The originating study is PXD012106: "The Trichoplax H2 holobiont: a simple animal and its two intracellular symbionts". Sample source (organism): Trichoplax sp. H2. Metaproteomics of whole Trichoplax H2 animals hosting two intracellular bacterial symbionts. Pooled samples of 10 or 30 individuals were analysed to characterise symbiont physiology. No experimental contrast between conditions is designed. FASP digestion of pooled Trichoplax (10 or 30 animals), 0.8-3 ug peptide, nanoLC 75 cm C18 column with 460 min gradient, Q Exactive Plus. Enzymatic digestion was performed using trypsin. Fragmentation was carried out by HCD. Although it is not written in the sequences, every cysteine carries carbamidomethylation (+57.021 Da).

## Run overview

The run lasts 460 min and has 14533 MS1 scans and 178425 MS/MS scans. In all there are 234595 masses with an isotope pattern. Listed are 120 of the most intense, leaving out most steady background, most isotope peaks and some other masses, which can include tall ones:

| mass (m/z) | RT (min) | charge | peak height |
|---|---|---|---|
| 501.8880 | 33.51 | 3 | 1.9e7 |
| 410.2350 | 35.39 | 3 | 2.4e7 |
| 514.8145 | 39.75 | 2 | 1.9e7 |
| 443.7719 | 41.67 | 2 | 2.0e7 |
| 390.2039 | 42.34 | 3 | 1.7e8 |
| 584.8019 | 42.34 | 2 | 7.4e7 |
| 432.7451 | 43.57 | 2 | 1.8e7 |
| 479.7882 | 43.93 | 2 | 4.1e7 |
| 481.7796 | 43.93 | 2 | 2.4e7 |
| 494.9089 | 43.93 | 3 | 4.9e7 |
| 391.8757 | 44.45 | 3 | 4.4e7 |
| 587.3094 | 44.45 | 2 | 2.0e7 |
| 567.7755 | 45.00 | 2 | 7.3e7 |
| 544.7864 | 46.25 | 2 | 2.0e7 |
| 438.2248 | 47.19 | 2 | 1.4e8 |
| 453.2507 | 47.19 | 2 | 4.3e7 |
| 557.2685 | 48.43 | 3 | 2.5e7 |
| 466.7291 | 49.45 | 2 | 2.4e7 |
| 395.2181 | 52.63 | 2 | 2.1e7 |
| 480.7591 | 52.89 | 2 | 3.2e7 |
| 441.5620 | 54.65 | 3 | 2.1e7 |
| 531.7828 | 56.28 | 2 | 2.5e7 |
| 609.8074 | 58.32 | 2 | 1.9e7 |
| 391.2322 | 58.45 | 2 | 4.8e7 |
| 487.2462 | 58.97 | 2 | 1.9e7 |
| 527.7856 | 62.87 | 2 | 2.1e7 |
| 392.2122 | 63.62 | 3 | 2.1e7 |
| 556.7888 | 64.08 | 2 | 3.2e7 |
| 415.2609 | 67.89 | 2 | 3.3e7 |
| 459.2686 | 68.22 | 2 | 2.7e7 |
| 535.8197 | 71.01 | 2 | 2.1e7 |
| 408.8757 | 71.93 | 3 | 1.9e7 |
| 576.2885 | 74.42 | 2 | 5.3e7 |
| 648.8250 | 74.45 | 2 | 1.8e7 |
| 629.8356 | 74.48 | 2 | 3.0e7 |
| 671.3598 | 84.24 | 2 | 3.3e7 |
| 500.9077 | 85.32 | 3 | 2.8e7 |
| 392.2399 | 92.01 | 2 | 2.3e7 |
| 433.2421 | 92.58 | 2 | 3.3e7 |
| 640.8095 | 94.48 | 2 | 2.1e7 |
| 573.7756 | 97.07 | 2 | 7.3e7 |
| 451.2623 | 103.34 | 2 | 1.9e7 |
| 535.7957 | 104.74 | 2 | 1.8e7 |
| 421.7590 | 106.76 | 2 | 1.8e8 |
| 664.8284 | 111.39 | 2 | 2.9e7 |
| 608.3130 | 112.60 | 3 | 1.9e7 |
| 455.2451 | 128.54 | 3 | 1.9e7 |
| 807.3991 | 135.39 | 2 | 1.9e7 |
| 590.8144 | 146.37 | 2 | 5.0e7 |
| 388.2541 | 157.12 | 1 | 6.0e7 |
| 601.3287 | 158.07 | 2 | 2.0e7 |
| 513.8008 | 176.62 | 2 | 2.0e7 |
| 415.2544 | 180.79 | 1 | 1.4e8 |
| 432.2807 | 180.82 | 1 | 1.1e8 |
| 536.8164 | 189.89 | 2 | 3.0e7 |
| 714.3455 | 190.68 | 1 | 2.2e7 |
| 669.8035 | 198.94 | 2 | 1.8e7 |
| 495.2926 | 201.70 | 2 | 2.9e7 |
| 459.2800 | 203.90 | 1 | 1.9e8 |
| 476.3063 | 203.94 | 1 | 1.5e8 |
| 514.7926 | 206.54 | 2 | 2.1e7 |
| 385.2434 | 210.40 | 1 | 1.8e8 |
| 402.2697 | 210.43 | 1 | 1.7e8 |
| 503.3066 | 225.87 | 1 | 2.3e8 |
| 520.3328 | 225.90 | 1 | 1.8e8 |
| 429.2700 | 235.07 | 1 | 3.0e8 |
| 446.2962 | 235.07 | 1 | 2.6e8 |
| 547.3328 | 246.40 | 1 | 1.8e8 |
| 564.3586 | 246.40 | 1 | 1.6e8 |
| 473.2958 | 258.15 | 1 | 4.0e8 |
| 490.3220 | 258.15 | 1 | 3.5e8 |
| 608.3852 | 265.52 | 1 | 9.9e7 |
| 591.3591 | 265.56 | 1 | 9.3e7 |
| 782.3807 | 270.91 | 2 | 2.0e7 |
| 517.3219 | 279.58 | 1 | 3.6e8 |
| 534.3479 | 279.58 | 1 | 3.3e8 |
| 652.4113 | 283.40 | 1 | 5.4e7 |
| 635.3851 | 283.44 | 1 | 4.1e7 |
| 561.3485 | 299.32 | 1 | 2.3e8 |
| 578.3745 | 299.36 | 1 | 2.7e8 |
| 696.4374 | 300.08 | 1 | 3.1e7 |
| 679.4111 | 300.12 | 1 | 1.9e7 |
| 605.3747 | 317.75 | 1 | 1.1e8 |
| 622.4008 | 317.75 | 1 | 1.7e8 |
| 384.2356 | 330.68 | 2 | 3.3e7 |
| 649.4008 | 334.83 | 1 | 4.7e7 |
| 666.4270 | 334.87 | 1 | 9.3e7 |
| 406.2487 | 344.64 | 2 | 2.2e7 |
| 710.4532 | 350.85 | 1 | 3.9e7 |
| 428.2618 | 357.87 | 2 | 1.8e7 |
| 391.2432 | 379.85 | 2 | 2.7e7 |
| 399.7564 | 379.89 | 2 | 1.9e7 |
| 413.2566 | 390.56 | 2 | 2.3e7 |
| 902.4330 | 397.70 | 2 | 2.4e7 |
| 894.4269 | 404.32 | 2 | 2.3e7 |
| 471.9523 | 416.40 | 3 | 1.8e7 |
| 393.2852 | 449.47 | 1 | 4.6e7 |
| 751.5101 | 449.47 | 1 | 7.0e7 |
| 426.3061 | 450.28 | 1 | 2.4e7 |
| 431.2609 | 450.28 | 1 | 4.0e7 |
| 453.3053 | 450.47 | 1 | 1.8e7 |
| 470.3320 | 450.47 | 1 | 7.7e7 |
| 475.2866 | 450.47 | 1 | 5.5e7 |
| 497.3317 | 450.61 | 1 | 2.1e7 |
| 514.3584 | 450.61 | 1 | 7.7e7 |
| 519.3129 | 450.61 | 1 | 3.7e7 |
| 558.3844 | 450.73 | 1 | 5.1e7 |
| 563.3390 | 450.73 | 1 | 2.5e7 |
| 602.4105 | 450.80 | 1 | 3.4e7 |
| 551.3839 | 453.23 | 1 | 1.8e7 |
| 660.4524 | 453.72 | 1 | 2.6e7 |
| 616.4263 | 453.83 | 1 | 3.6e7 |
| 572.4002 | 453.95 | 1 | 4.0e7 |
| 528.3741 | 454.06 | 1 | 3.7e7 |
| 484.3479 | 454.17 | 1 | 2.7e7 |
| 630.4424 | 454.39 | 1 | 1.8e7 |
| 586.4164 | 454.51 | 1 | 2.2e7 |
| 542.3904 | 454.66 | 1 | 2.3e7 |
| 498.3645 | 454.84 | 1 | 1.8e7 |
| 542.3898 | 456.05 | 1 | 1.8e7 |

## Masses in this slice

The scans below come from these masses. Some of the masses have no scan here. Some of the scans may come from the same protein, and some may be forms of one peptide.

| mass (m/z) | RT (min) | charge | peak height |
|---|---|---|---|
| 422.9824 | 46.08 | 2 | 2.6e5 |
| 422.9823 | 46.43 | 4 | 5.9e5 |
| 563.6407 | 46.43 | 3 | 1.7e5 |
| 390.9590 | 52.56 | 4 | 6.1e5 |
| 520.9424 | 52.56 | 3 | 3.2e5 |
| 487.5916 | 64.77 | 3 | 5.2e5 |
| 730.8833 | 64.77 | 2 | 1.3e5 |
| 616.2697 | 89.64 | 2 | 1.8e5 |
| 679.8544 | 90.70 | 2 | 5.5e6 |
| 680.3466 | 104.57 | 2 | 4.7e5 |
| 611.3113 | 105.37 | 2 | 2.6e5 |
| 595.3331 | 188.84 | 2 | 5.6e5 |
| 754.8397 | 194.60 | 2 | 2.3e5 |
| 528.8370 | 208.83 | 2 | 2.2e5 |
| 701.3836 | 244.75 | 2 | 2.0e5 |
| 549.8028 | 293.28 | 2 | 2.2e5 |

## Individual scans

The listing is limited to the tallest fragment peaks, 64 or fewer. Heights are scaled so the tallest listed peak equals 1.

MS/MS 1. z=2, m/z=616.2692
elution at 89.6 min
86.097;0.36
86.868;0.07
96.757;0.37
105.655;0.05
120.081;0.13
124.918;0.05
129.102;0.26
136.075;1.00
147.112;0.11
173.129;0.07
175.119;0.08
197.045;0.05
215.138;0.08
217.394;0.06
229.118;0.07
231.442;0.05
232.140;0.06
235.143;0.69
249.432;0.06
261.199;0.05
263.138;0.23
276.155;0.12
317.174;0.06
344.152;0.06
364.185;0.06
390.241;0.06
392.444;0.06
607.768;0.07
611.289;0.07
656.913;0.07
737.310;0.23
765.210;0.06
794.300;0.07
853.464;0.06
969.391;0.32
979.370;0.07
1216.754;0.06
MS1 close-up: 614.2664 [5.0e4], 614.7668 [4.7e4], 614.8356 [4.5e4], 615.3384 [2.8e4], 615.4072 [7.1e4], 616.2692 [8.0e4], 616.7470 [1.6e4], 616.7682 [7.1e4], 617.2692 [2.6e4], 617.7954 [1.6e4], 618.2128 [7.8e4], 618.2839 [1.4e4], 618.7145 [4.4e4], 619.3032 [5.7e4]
Rank 1: VYTMSCVDEK [very high, 99%]
From: Mitotic checkpoint protein BUB3 (TRIADDRAFT_53336, B3RNY4, Trichoplax adhaerens)
Peaks accounted for:
ion	m/z
y1-H2O	129.10
Y immonium	136.08
y1	147.11
a2	235.14
b2	263.14
y2	276.16
b3	364.19
y6	737.31
y8	969.39

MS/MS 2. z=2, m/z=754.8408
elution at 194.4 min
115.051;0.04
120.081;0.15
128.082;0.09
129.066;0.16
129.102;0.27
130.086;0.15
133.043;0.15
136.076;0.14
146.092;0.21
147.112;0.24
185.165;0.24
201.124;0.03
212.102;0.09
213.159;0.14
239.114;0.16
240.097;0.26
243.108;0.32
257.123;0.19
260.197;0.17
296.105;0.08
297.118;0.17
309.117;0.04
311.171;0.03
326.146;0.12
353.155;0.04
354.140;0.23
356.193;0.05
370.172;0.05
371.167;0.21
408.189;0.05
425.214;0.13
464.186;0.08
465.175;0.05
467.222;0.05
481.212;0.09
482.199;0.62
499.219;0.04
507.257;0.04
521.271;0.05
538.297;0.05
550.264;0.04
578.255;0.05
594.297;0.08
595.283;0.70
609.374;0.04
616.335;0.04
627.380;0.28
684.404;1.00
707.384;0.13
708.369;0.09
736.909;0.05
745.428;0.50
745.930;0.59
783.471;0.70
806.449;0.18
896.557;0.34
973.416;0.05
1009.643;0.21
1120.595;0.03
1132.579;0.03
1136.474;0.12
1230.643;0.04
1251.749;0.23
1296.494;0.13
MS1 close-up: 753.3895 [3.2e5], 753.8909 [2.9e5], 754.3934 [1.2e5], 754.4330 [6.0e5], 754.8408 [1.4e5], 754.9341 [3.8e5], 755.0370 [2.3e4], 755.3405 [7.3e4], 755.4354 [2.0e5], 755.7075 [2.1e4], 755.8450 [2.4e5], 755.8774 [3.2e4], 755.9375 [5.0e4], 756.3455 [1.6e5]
Rank 1: VICYDFNSSFEK [high, 90%]
From: Mitotic checkpoint protein BUB3 (TRIADDRAFT_53336, B3RNY4, Trichoplax adhaerens)
Peaks accounted for:
ion	m/z
F immonium	120.08
y1-H2O	129.10
y1-NH3	130.09
C(cam) immonium	133.04
Y immonium	136.08
y1	147.11
a2	185.17
b2	213.16
y8	973.42
y9	1136.47
Likely also present: QQGGQLIVGPGNVLK (2+), giving b2 257.12, y2 260.20, b4 371.17, y6 627.38, y7 684.40, y8 783.47, y9 896.56, y10 1009.64, y13 1251.75

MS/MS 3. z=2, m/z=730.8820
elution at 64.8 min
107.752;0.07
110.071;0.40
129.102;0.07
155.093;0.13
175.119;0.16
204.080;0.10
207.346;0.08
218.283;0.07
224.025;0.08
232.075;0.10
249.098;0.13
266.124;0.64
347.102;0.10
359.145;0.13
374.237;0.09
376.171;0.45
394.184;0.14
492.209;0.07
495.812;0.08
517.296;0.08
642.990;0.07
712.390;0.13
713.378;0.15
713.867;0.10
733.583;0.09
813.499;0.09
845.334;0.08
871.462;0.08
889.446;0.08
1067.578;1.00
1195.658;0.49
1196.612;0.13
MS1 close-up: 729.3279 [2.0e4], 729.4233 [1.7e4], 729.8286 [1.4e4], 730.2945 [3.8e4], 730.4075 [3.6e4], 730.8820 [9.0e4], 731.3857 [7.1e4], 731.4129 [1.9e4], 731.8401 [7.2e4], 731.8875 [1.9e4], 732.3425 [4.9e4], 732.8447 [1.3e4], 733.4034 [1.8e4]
Rank 1: HQQPVITAANPER [high, 90%]
From: Mitotic checkpoint protein BUB3 (TRIADDRAFT_53336, B3RNY4, Trichoplax adhaerens)
Peaks accounted for:
ion	m/z
H immonium	110.07
y1	175.12
b2-NH3	249.10
b2	266.12
b3-H2O	376.17
b3	394.18
y8	871.46
y10	1067.58
y11	1195.66

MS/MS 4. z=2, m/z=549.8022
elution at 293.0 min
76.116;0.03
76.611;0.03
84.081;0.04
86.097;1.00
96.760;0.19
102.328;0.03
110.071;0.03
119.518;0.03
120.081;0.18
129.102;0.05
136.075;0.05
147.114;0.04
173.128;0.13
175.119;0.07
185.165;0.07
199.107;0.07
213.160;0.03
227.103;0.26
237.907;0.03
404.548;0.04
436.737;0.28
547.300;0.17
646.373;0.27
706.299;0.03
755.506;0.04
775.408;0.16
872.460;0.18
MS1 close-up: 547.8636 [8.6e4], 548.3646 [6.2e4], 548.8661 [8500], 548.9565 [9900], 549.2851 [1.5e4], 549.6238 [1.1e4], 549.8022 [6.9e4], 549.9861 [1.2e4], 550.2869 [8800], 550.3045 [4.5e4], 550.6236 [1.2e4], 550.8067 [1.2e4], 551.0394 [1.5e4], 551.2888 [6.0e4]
Rank 1: [Acetyl]-ALPEVICVR [very high, 99%]
From: (S)-2-hydroxy-acid oxidase (TRIADDRAFT_50780, B3S6M3, Trichoplax adhaerens)
Peaks accounted for:
ion	m/z
L/I immonium	86.10
y1	175.12
int. VI-CO	185.17
int. PE-CO	199.11
int. VI	213.16
int. PE	227.10
y7++	436.74
y4	547.30
y5	646.37
y6	775.41
y7	872.46

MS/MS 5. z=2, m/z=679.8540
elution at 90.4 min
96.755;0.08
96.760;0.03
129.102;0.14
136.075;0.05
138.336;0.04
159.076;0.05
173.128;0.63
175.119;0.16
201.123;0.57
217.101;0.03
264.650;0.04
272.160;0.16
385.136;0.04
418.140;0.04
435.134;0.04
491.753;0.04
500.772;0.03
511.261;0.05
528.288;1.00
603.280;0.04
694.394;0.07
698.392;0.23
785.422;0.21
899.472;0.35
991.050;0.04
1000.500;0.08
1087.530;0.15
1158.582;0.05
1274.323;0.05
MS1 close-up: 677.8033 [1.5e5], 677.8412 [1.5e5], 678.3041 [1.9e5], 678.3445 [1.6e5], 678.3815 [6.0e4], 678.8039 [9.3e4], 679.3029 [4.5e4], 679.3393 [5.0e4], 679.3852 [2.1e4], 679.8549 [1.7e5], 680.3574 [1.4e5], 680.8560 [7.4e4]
Rank 1: SLASTNSGLPANAR [very high, 99%]
From: Dihydropteridine reductase (TRIADDRAFT_28401, B3S318, Trichoplax adhaerens)
Peaks accounted for:
ion	m/z
int. AS	159.08
a2	173.13
y1	175.12
b2	201.12
b3	272.16
y10-H2O++	491.75
y5-NH3	511.26
y5	528.29
y7	698.39
y8	785.42
y9	899.47
y10	1000.50
y11	1087.53
y12	1158.58

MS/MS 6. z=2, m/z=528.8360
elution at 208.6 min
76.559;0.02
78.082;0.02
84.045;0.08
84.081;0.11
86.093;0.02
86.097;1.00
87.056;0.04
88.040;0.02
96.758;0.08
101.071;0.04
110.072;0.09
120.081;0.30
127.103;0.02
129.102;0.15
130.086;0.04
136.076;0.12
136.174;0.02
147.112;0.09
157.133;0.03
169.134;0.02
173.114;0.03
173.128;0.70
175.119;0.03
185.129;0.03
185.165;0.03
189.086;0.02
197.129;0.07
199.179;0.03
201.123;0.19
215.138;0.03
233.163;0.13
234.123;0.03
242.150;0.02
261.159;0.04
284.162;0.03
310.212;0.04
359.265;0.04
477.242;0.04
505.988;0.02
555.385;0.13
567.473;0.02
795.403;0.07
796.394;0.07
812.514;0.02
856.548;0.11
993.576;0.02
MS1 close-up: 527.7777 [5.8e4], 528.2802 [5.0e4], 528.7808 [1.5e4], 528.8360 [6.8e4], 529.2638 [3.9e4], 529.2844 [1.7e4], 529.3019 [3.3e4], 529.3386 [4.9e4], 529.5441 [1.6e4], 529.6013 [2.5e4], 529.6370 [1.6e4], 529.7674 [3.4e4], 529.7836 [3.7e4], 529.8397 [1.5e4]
Rank 1: SITSLPVIVK [high, 90%]
From: (S)-2-hydroxy-acid oxidase (TRIADDRAFT_50780, B3S6M3, Trichoplax adhaerens)
Peaks accounted for:
ion	m/z
K-NH3 immonium	84.08
L/I immonium	86.10
y1-H2O	129.10
y1-NH3	130.09
y1	147.11
int. PV-CO	169.13
a2	173.13
int. TS	189.09
int. PV	197.13
b2	201.12
int. IT	215.14
b3-H2O	284.16
int. LPV	310.21
y3	359.27
y5	555.39
y8	856.55

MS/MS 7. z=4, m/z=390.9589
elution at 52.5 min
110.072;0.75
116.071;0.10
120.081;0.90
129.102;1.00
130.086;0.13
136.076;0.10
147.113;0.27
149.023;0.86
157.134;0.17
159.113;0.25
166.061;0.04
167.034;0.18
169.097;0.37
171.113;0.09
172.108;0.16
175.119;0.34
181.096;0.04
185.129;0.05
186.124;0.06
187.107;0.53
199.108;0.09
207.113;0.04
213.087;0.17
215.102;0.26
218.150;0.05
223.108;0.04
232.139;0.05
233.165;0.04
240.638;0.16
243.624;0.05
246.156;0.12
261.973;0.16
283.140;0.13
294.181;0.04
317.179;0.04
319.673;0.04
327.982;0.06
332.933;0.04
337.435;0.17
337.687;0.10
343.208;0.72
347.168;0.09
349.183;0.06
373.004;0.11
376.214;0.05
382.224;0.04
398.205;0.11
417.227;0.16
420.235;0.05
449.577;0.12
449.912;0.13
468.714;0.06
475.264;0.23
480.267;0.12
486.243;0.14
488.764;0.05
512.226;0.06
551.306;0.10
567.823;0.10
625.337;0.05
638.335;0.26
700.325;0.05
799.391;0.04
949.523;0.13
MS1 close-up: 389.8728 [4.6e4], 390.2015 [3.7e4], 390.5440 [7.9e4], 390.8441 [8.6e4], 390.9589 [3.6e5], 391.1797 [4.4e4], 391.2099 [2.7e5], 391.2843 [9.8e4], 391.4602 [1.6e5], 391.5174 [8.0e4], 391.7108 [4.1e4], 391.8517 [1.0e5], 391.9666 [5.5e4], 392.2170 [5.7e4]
Rank 1: VDPN[Deamidated]GKPTISAHPAR [high, 90%]
From: Nucleolar protein 10 (TRIADDRAFT_35903, B3RW33, Trichoplax adhaerens)
Peaks accounted for:
ion	m/z
H immonium	110.07
y3++	172.11
y1	175.12
a2	187.11
b2	215.10
y4++	240.64
y2	246.16
y9+++	317.18
y6++	319.67
y13++++	337.44
y13++++ M+1	337.69
y3	343.21
y7++	376.21
int. PN[Deamidated]GK	398.21
y12+++	417.23
y13+++	449.58
y13+++ M+1	449.91
y9++	475.26
y4	480.27
y5	551.31
y11++	567.82
y12++	625.34
y6	638.34
y9	949.52

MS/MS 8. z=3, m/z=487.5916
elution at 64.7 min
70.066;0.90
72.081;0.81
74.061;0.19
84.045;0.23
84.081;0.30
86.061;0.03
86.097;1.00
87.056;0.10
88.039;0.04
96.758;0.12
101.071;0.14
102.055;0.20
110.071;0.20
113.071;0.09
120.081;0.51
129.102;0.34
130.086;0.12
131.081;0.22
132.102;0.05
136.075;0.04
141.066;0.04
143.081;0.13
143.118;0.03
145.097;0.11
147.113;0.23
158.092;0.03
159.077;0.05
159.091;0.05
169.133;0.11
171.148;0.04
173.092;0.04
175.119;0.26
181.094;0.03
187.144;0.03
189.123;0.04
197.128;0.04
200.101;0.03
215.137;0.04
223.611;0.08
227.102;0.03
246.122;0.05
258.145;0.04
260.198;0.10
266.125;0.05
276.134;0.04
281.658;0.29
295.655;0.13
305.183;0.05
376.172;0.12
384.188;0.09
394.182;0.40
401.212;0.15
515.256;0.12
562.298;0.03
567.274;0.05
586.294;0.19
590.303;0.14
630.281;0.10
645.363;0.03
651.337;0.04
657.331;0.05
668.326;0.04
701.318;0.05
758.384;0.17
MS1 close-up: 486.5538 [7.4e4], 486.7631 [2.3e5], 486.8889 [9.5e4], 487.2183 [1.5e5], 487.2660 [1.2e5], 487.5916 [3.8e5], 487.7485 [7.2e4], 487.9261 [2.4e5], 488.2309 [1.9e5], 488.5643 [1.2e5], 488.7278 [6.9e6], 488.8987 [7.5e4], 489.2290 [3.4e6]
The same neutral mass as scan 3, at another charge and at about the same time. Shared peaks include scan 3's b2, b3 and y1.
Rank 1: HQQPVITAANPER [very high, 99%]
From: Mitotic checkpoint protein BUB3 (TRIADDRAFT_53336, B3RNY4, Trichoplax adhaerens)
Peaks accounted for:
ion	m/z
P immonium	70.07
V immonium	72.08
T immonium	74.06
E-H2O immonium	84.05
L/I immonium	86.10
N immonium	87.06
Q immonium	101.07
E immonium	102.06
H immonium	110.07
int. AA	143.08
int. TA-CO	145.10
y1-NH3	158.09
int. PV-CO	169.13
int. TA	173.09
y1	175.12
int. IT-CO	187.14
int. PV	197.13
int. IT	215.14
int. PE	227.10
b4++	246.12
b2	266.13
b5++	295.66
b3-H2O	376.17
y3-NH3	384.19
b3	394.18
y3	401.21
y4	515.26
y5	586.29
b5	590.30
y6	657.33
y7	758.38

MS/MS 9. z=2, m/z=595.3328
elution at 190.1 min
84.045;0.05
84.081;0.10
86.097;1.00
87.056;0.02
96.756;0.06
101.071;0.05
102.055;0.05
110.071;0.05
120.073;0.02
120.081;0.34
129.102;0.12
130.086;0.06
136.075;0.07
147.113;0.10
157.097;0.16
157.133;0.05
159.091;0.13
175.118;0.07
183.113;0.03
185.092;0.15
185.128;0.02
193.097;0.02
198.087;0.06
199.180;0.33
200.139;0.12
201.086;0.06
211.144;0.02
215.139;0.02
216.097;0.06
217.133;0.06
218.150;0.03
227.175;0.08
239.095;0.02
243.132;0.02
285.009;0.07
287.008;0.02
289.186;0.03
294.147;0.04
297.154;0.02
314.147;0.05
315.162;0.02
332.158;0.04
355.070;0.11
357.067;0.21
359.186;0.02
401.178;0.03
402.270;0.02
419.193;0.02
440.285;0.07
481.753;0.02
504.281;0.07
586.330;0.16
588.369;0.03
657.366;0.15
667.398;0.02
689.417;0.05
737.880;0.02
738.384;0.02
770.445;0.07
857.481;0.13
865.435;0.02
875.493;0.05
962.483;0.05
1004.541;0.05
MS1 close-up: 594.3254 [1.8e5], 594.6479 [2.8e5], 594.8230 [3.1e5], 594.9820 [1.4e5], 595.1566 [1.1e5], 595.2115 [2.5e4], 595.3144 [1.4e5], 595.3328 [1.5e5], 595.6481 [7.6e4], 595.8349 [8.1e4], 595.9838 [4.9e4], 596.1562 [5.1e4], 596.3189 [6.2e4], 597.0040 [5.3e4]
Rank 1: QSVWTSVIAAK [very high, 99%]
From: Dihydropteridine reductase (TRIADDRAFT_28401, B3S318, Trichoplax adhaerens)
Peaks accounted for:
ion	m/z
Q-NH3 immonium	84.05
K-NH3 immonium	84.08
L/I immonium	86.10
a1	101.07
y1-H2O	129.10
y1-NH3	130.09
y1	147.11
W immonium	159.09
b2-H2O	198.09
y2-H2O	200.14
b2	216.10
y2	218.15
y3	289.19
b3-H2O	297.15
b3	315.16
y4	402.27
precursor-H2O++	586.33
y6	588.37
y7	689.42
y8-H2O	857.48
y8	875.49
Likely also present: SPFSLAPNSLR (2+), giving y1 175.12, b2 185.09, b3 332.16, b4 419.19, y6 657.37, y7 770.45, y9 1004.54

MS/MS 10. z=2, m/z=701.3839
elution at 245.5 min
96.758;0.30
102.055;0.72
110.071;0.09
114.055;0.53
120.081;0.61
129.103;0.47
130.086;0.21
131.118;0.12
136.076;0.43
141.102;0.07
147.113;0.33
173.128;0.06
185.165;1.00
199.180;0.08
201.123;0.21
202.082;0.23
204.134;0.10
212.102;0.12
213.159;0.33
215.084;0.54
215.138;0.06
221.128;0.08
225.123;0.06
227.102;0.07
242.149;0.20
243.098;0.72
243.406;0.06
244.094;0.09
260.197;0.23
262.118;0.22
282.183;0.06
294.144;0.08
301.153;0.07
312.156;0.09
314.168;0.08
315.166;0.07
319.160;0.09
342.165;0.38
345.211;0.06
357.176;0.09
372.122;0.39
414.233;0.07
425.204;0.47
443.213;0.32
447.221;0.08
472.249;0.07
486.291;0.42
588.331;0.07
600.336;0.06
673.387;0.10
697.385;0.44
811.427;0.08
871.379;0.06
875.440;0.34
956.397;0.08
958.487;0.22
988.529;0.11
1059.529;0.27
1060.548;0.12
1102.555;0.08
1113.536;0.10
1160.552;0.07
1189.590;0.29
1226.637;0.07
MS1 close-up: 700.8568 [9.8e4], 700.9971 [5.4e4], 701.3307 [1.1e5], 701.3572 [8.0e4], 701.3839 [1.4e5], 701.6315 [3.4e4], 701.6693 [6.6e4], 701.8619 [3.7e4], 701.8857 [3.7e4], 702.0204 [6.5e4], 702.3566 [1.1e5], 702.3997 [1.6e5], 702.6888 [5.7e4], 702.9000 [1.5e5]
Rank 1: VLSNLSDLLQDGK [very high, 99%]
From: Dihydropteridine reductase (TRIADDRAFT_28401, B3S318, Trichoplax adhaerens)
Peaks accounted for:
ion	m/z
y1-H2O	129.10
y1-NH3	130.09
y1	147.11
a2	185.17
y2	204.13
b2	213.16
b3-H2O	282.18
y3-H2O	301.15
int. LSN	315.17
y3	319.16
int. LQD	357.18
b4	414.23
y4	447.22
y6	673.39
y8	875.44
y9	988.53

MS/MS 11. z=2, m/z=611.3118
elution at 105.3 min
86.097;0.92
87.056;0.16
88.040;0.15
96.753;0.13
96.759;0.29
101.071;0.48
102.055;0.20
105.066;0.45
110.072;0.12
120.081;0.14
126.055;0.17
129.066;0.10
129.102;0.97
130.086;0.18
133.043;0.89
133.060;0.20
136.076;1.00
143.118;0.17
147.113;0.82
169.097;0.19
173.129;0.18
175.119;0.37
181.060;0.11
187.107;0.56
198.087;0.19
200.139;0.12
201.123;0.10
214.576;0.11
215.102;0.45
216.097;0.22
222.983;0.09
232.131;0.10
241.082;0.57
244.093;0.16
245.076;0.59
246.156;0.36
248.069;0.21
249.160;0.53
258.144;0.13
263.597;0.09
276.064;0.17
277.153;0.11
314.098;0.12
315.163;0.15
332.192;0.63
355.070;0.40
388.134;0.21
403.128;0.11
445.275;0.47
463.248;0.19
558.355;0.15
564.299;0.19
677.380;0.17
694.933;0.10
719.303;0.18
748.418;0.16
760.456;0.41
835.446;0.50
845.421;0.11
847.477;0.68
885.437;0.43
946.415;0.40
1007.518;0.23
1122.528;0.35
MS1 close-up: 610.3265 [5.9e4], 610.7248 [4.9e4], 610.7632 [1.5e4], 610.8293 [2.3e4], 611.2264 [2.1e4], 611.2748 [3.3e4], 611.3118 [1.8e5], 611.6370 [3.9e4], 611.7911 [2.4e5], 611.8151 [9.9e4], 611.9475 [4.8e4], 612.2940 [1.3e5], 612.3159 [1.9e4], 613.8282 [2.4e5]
Rank 1: VDCSTTILGQK [very high, 99%]
From: (S)-2-hydroxy-acid oxidase (TRIADDRAFT_50780, B3S6M3, Trichoplax adhaerens)
Peaks accounted for:
ion	m/z
L/I immonium	86.10
D immonium	88.04
Q immonium	101.07
y1-H2O	129.10
y1-NH3	130.09
C(cam) immonium	133.04
y1	147.11
a2	187.11
b2	215.10
y2-NH3	258.14
y3-NH3	315.16
y3	332.19
y4	445.28
y5	558.36
y7	760.46
y8	847.48
y9	1007.52
y10	1122.53

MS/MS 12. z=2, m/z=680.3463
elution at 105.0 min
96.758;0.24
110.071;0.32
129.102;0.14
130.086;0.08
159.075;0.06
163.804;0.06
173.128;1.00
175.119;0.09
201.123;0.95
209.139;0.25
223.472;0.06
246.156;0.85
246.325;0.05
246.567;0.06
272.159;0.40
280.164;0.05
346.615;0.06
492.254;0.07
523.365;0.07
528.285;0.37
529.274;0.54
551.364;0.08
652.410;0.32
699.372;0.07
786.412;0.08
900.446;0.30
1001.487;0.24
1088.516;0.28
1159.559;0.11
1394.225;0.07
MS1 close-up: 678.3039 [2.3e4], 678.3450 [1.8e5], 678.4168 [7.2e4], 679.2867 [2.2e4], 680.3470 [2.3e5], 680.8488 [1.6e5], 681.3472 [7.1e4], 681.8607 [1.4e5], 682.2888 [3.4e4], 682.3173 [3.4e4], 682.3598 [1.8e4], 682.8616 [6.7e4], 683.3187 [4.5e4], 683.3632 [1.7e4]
Relative to scan 5, this peptide measures about 0.98 Da heavier. The peaks in common include scan 5's b2, b3 and y1. Shifted by that mass: that scan's y5 to 529.27, y7 to 699.37, y8 to 786.41, y9 to 900.45, y10 to 1001.49.
Rank 1: SLASTNSGLPAN[Deamidated]AR [very high, 98%]
From: Dihydropteridine reductase (TRIADDRAFT_28401, B3S318, Trichoplax adhaerens)
Peaks accounted for:
ion	m/z
int. AS	159.08
a2	173.13
y1	175.12
b2	201.12
y2	246.16
b3	272.16
y10-H2O++	492.25
y5	529.27
y7	699.37
y8	786.41
y9	900.45
y10	1001.49
y11	1088.52
y12	1159.56

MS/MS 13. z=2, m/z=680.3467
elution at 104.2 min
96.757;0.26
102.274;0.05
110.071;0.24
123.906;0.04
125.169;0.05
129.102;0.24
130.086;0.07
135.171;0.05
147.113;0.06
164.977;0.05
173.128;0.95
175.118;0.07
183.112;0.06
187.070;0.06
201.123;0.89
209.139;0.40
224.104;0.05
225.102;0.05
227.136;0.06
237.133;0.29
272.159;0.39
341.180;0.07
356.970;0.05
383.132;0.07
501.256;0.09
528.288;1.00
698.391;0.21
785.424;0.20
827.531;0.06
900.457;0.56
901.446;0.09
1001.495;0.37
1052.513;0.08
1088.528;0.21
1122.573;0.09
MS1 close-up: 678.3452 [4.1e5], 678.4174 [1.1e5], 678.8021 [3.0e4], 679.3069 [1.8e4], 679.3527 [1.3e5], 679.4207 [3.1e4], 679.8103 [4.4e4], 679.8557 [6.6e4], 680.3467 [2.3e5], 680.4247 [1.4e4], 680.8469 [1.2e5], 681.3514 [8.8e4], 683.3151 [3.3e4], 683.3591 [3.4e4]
The same precursor as scan 12. A modification may sit on another residue here, which would move the fragments between the two sites. The peaks in common include scan 12's b2, b3, y1, y9, y10 and y11.
Rank 1: SLASTN[Deamidated]SGLPANAR [very high, 99%]
From: Dihydropteridine reductase (TRIADDRAFT_28401, B3S318, Trichoplax adhaerens)
Peaks accounted for:
ion	m/z
a2	173.13
y1	175.12
b2-H2O	183.11
b2	201.12
b3	272.16
b4-H2O	341.18
y10++	501.26
y5	528.29
y7	698.39
y8	785.42
y9	900.46
y10	1001.50
y11	1088.53

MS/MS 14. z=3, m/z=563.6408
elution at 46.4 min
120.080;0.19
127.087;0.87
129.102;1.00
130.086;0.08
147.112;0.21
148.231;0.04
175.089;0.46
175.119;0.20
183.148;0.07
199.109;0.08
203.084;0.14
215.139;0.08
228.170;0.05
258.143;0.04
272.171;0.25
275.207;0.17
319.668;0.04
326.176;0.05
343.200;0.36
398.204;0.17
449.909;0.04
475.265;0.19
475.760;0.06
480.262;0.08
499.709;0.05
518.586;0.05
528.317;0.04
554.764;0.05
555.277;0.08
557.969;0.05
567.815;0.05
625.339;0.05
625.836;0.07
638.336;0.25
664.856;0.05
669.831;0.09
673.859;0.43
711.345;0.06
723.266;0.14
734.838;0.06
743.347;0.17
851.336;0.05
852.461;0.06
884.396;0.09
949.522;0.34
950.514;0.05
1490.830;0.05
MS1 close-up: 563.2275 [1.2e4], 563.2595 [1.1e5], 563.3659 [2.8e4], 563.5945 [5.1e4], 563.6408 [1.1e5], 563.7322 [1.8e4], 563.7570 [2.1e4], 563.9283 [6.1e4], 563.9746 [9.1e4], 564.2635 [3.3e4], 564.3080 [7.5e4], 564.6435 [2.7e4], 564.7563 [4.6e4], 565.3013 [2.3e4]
Compared with scan 7, the neutral mass is about 128.09 Da heavier. The peaks in common include that scan's y1, y4, y6, y6++, y9, y9++, y11++ and y12++. Shifted by that mass: scan 7's b2 to 343.20 (b3 here).
Rank 1: KVDPN[Deamidated]GKPTISAHPAR [very high, 98%]
From: Nucleolar protein 10 (TRIADDRAFT_35903, B3RW33, Trichoplax adhaerens)
Peaks accounted for:
ion	m/z
y1	175.12
b2	228.17
y6++	319.67
b3-NH3	326.18
b3	343.20
int. PN[Deamidated]GK	398.20
y9++	475.27
y4	480.26
b5	555.28
precursor-NH3+++	557.97
y11++	567.82
y12++	625.34
y12++ M+1	625.84
y6	638.34
b13-H2O++	664.86
b13++	673.86
y8	852.46
y9	949.52

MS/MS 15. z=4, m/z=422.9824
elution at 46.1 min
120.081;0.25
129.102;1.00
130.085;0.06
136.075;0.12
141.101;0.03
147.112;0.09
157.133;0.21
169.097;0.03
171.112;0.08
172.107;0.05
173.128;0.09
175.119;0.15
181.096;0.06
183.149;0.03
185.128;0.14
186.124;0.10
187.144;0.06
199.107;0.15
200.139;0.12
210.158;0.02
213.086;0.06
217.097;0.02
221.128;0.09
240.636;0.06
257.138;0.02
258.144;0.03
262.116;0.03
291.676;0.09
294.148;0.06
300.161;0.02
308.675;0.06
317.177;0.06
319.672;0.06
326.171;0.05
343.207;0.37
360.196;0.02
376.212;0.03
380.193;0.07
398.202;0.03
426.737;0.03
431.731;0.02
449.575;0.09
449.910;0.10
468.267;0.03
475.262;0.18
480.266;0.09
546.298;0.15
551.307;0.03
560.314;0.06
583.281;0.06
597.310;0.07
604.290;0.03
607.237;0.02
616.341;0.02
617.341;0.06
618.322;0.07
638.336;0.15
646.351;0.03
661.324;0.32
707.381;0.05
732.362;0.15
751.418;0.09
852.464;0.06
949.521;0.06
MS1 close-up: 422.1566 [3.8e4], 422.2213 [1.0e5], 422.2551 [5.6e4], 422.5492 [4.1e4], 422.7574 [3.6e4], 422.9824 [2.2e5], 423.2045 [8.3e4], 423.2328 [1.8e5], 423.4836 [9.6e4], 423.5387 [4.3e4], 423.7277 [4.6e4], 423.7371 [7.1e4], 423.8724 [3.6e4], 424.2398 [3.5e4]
The same neutral mass as scan 14, at another charge and at about the same time. Recurring here: scan 14's y1, y4, y6, y6++, y8, y9 and y9++.
Rank 1: KVDPN[Deamidated]GKPTISAHPAR [high, 90%]
From: Nucleolar protein 10 (TRIADDRAFT_35903, B3RW33, Trichoplax adhaerens)
Peaks accounted for:
ion	m/z
y3++	172.11
y1	175.12
b2-H2O	210.16
y4++	240.64
y9+++	317.18
y6++	319.67
b3-NH3	326.17
y3	343.21
y7++	376.21
int. PN[Deamidated]GK	398.20
y8++	426.74
b13+++	449.58
b13+++ M+1	449.91
y9++	475.26
y4	480.27
y5	551.31
y6	638.34
y7	751.42
y8	852.46
y9	949.52

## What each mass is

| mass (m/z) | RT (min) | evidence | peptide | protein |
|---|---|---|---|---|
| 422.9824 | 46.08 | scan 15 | KVDPN[Deamidated]GKPTISAHPAR | Nucleolar protein 10 (B3RW33) |
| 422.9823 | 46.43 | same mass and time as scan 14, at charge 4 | KVDPN[Deamidated]GKPTISAHPAR | Nucleolar protein 10 (B3RW33) |
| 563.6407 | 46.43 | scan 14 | KVDPN[Deamidated]GKPTISAHPAR | Nucleolar protein 10 (B3RW33) |
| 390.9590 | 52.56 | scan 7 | VDPN[Deamidated]GKPTISAHPAR | Nucleolar protein 10 (B3RW33) |
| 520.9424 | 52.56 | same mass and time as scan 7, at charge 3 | VDPN[Deamidated]GKPTISAHPAR | Nucleolar protein 10 (B3RW33) |
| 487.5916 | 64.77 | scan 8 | HQQPVITAANPER | Mitotic checkpoint protein BUB3 (B3RNY4) |
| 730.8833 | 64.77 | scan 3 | HQQPVITAANPER | Mitotic checkpoint protein BUB3 (B3RNY4) |
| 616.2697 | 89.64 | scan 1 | VYTMSCVDEK | Mitotic checkpoint protein BUB3 (B3RNY4) |
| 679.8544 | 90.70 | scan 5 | SLASTNSGLPANAR | Dihydropteridine reductase (B3S318) |
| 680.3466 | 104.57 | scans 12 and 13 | SLASTN[Deamidated]SGLPANAR | Dihydropteridine reductase (B3S318) |
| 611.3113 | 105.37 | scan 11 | VDCSTTILGQK | (S)-2-hydroxy-acid oxidase (B3S6M3) |
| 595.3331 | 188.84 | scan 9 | QSVWTSVIAAK | Dihydropteridine reductase (B3S318) |
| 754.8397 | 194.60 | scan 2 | VICYDFNSSFEK | Mitotic checkpoint protein BUB3 (B3RNY4) |
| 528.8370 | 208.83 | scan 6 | SITSLPVIVK | (S)-2-hydroxy-acid oxidase (B3S6M3) |
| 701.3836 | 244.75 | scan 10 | VLSNLSDLLQDGK | Dihydropteridine reductase (B3S318) |
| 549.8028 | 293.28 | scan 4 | [Acetyl]-ALPEVICVR | (S)-2-hydroxy-acid oxidase (B3S6M3) |

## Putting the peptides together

- Scans 1, 2, 3 and 8: 3 peptides of Mitotic checkpoint protein BUB3 (TRIADDRAFT_53336, B3RNY4, Trichoplax adhaerens). These scans cover residues 80-91 and 128-150 of its 326 residues.
- Scans 4, 6 and 11: 3 peptides of (S)-2-hydroxy-acid oxidase (TRIADDRAFT_50780, B3S6M3, Trichoplax adhaerens). These scans cover residues 2-10, 61-71 and 226-235 of its 368 residues.
- Scans 5, 9, 10, 12 and 13: 3 peptides of Dihydropteridine reductase (TRIADDRAFT_28401, B3S318, Trichoplax adhaerens). These scans cover residues 56-68, 99-109 and 152-165 of its 232 residues.
- Scans 7, 14 and 15: 2 peptides of Nucleolar protein 10 (TRIADDRAFT_35903, B3RW33, Trichoplax adhaerens). These scans cover residues 19-34 of its 64 residues.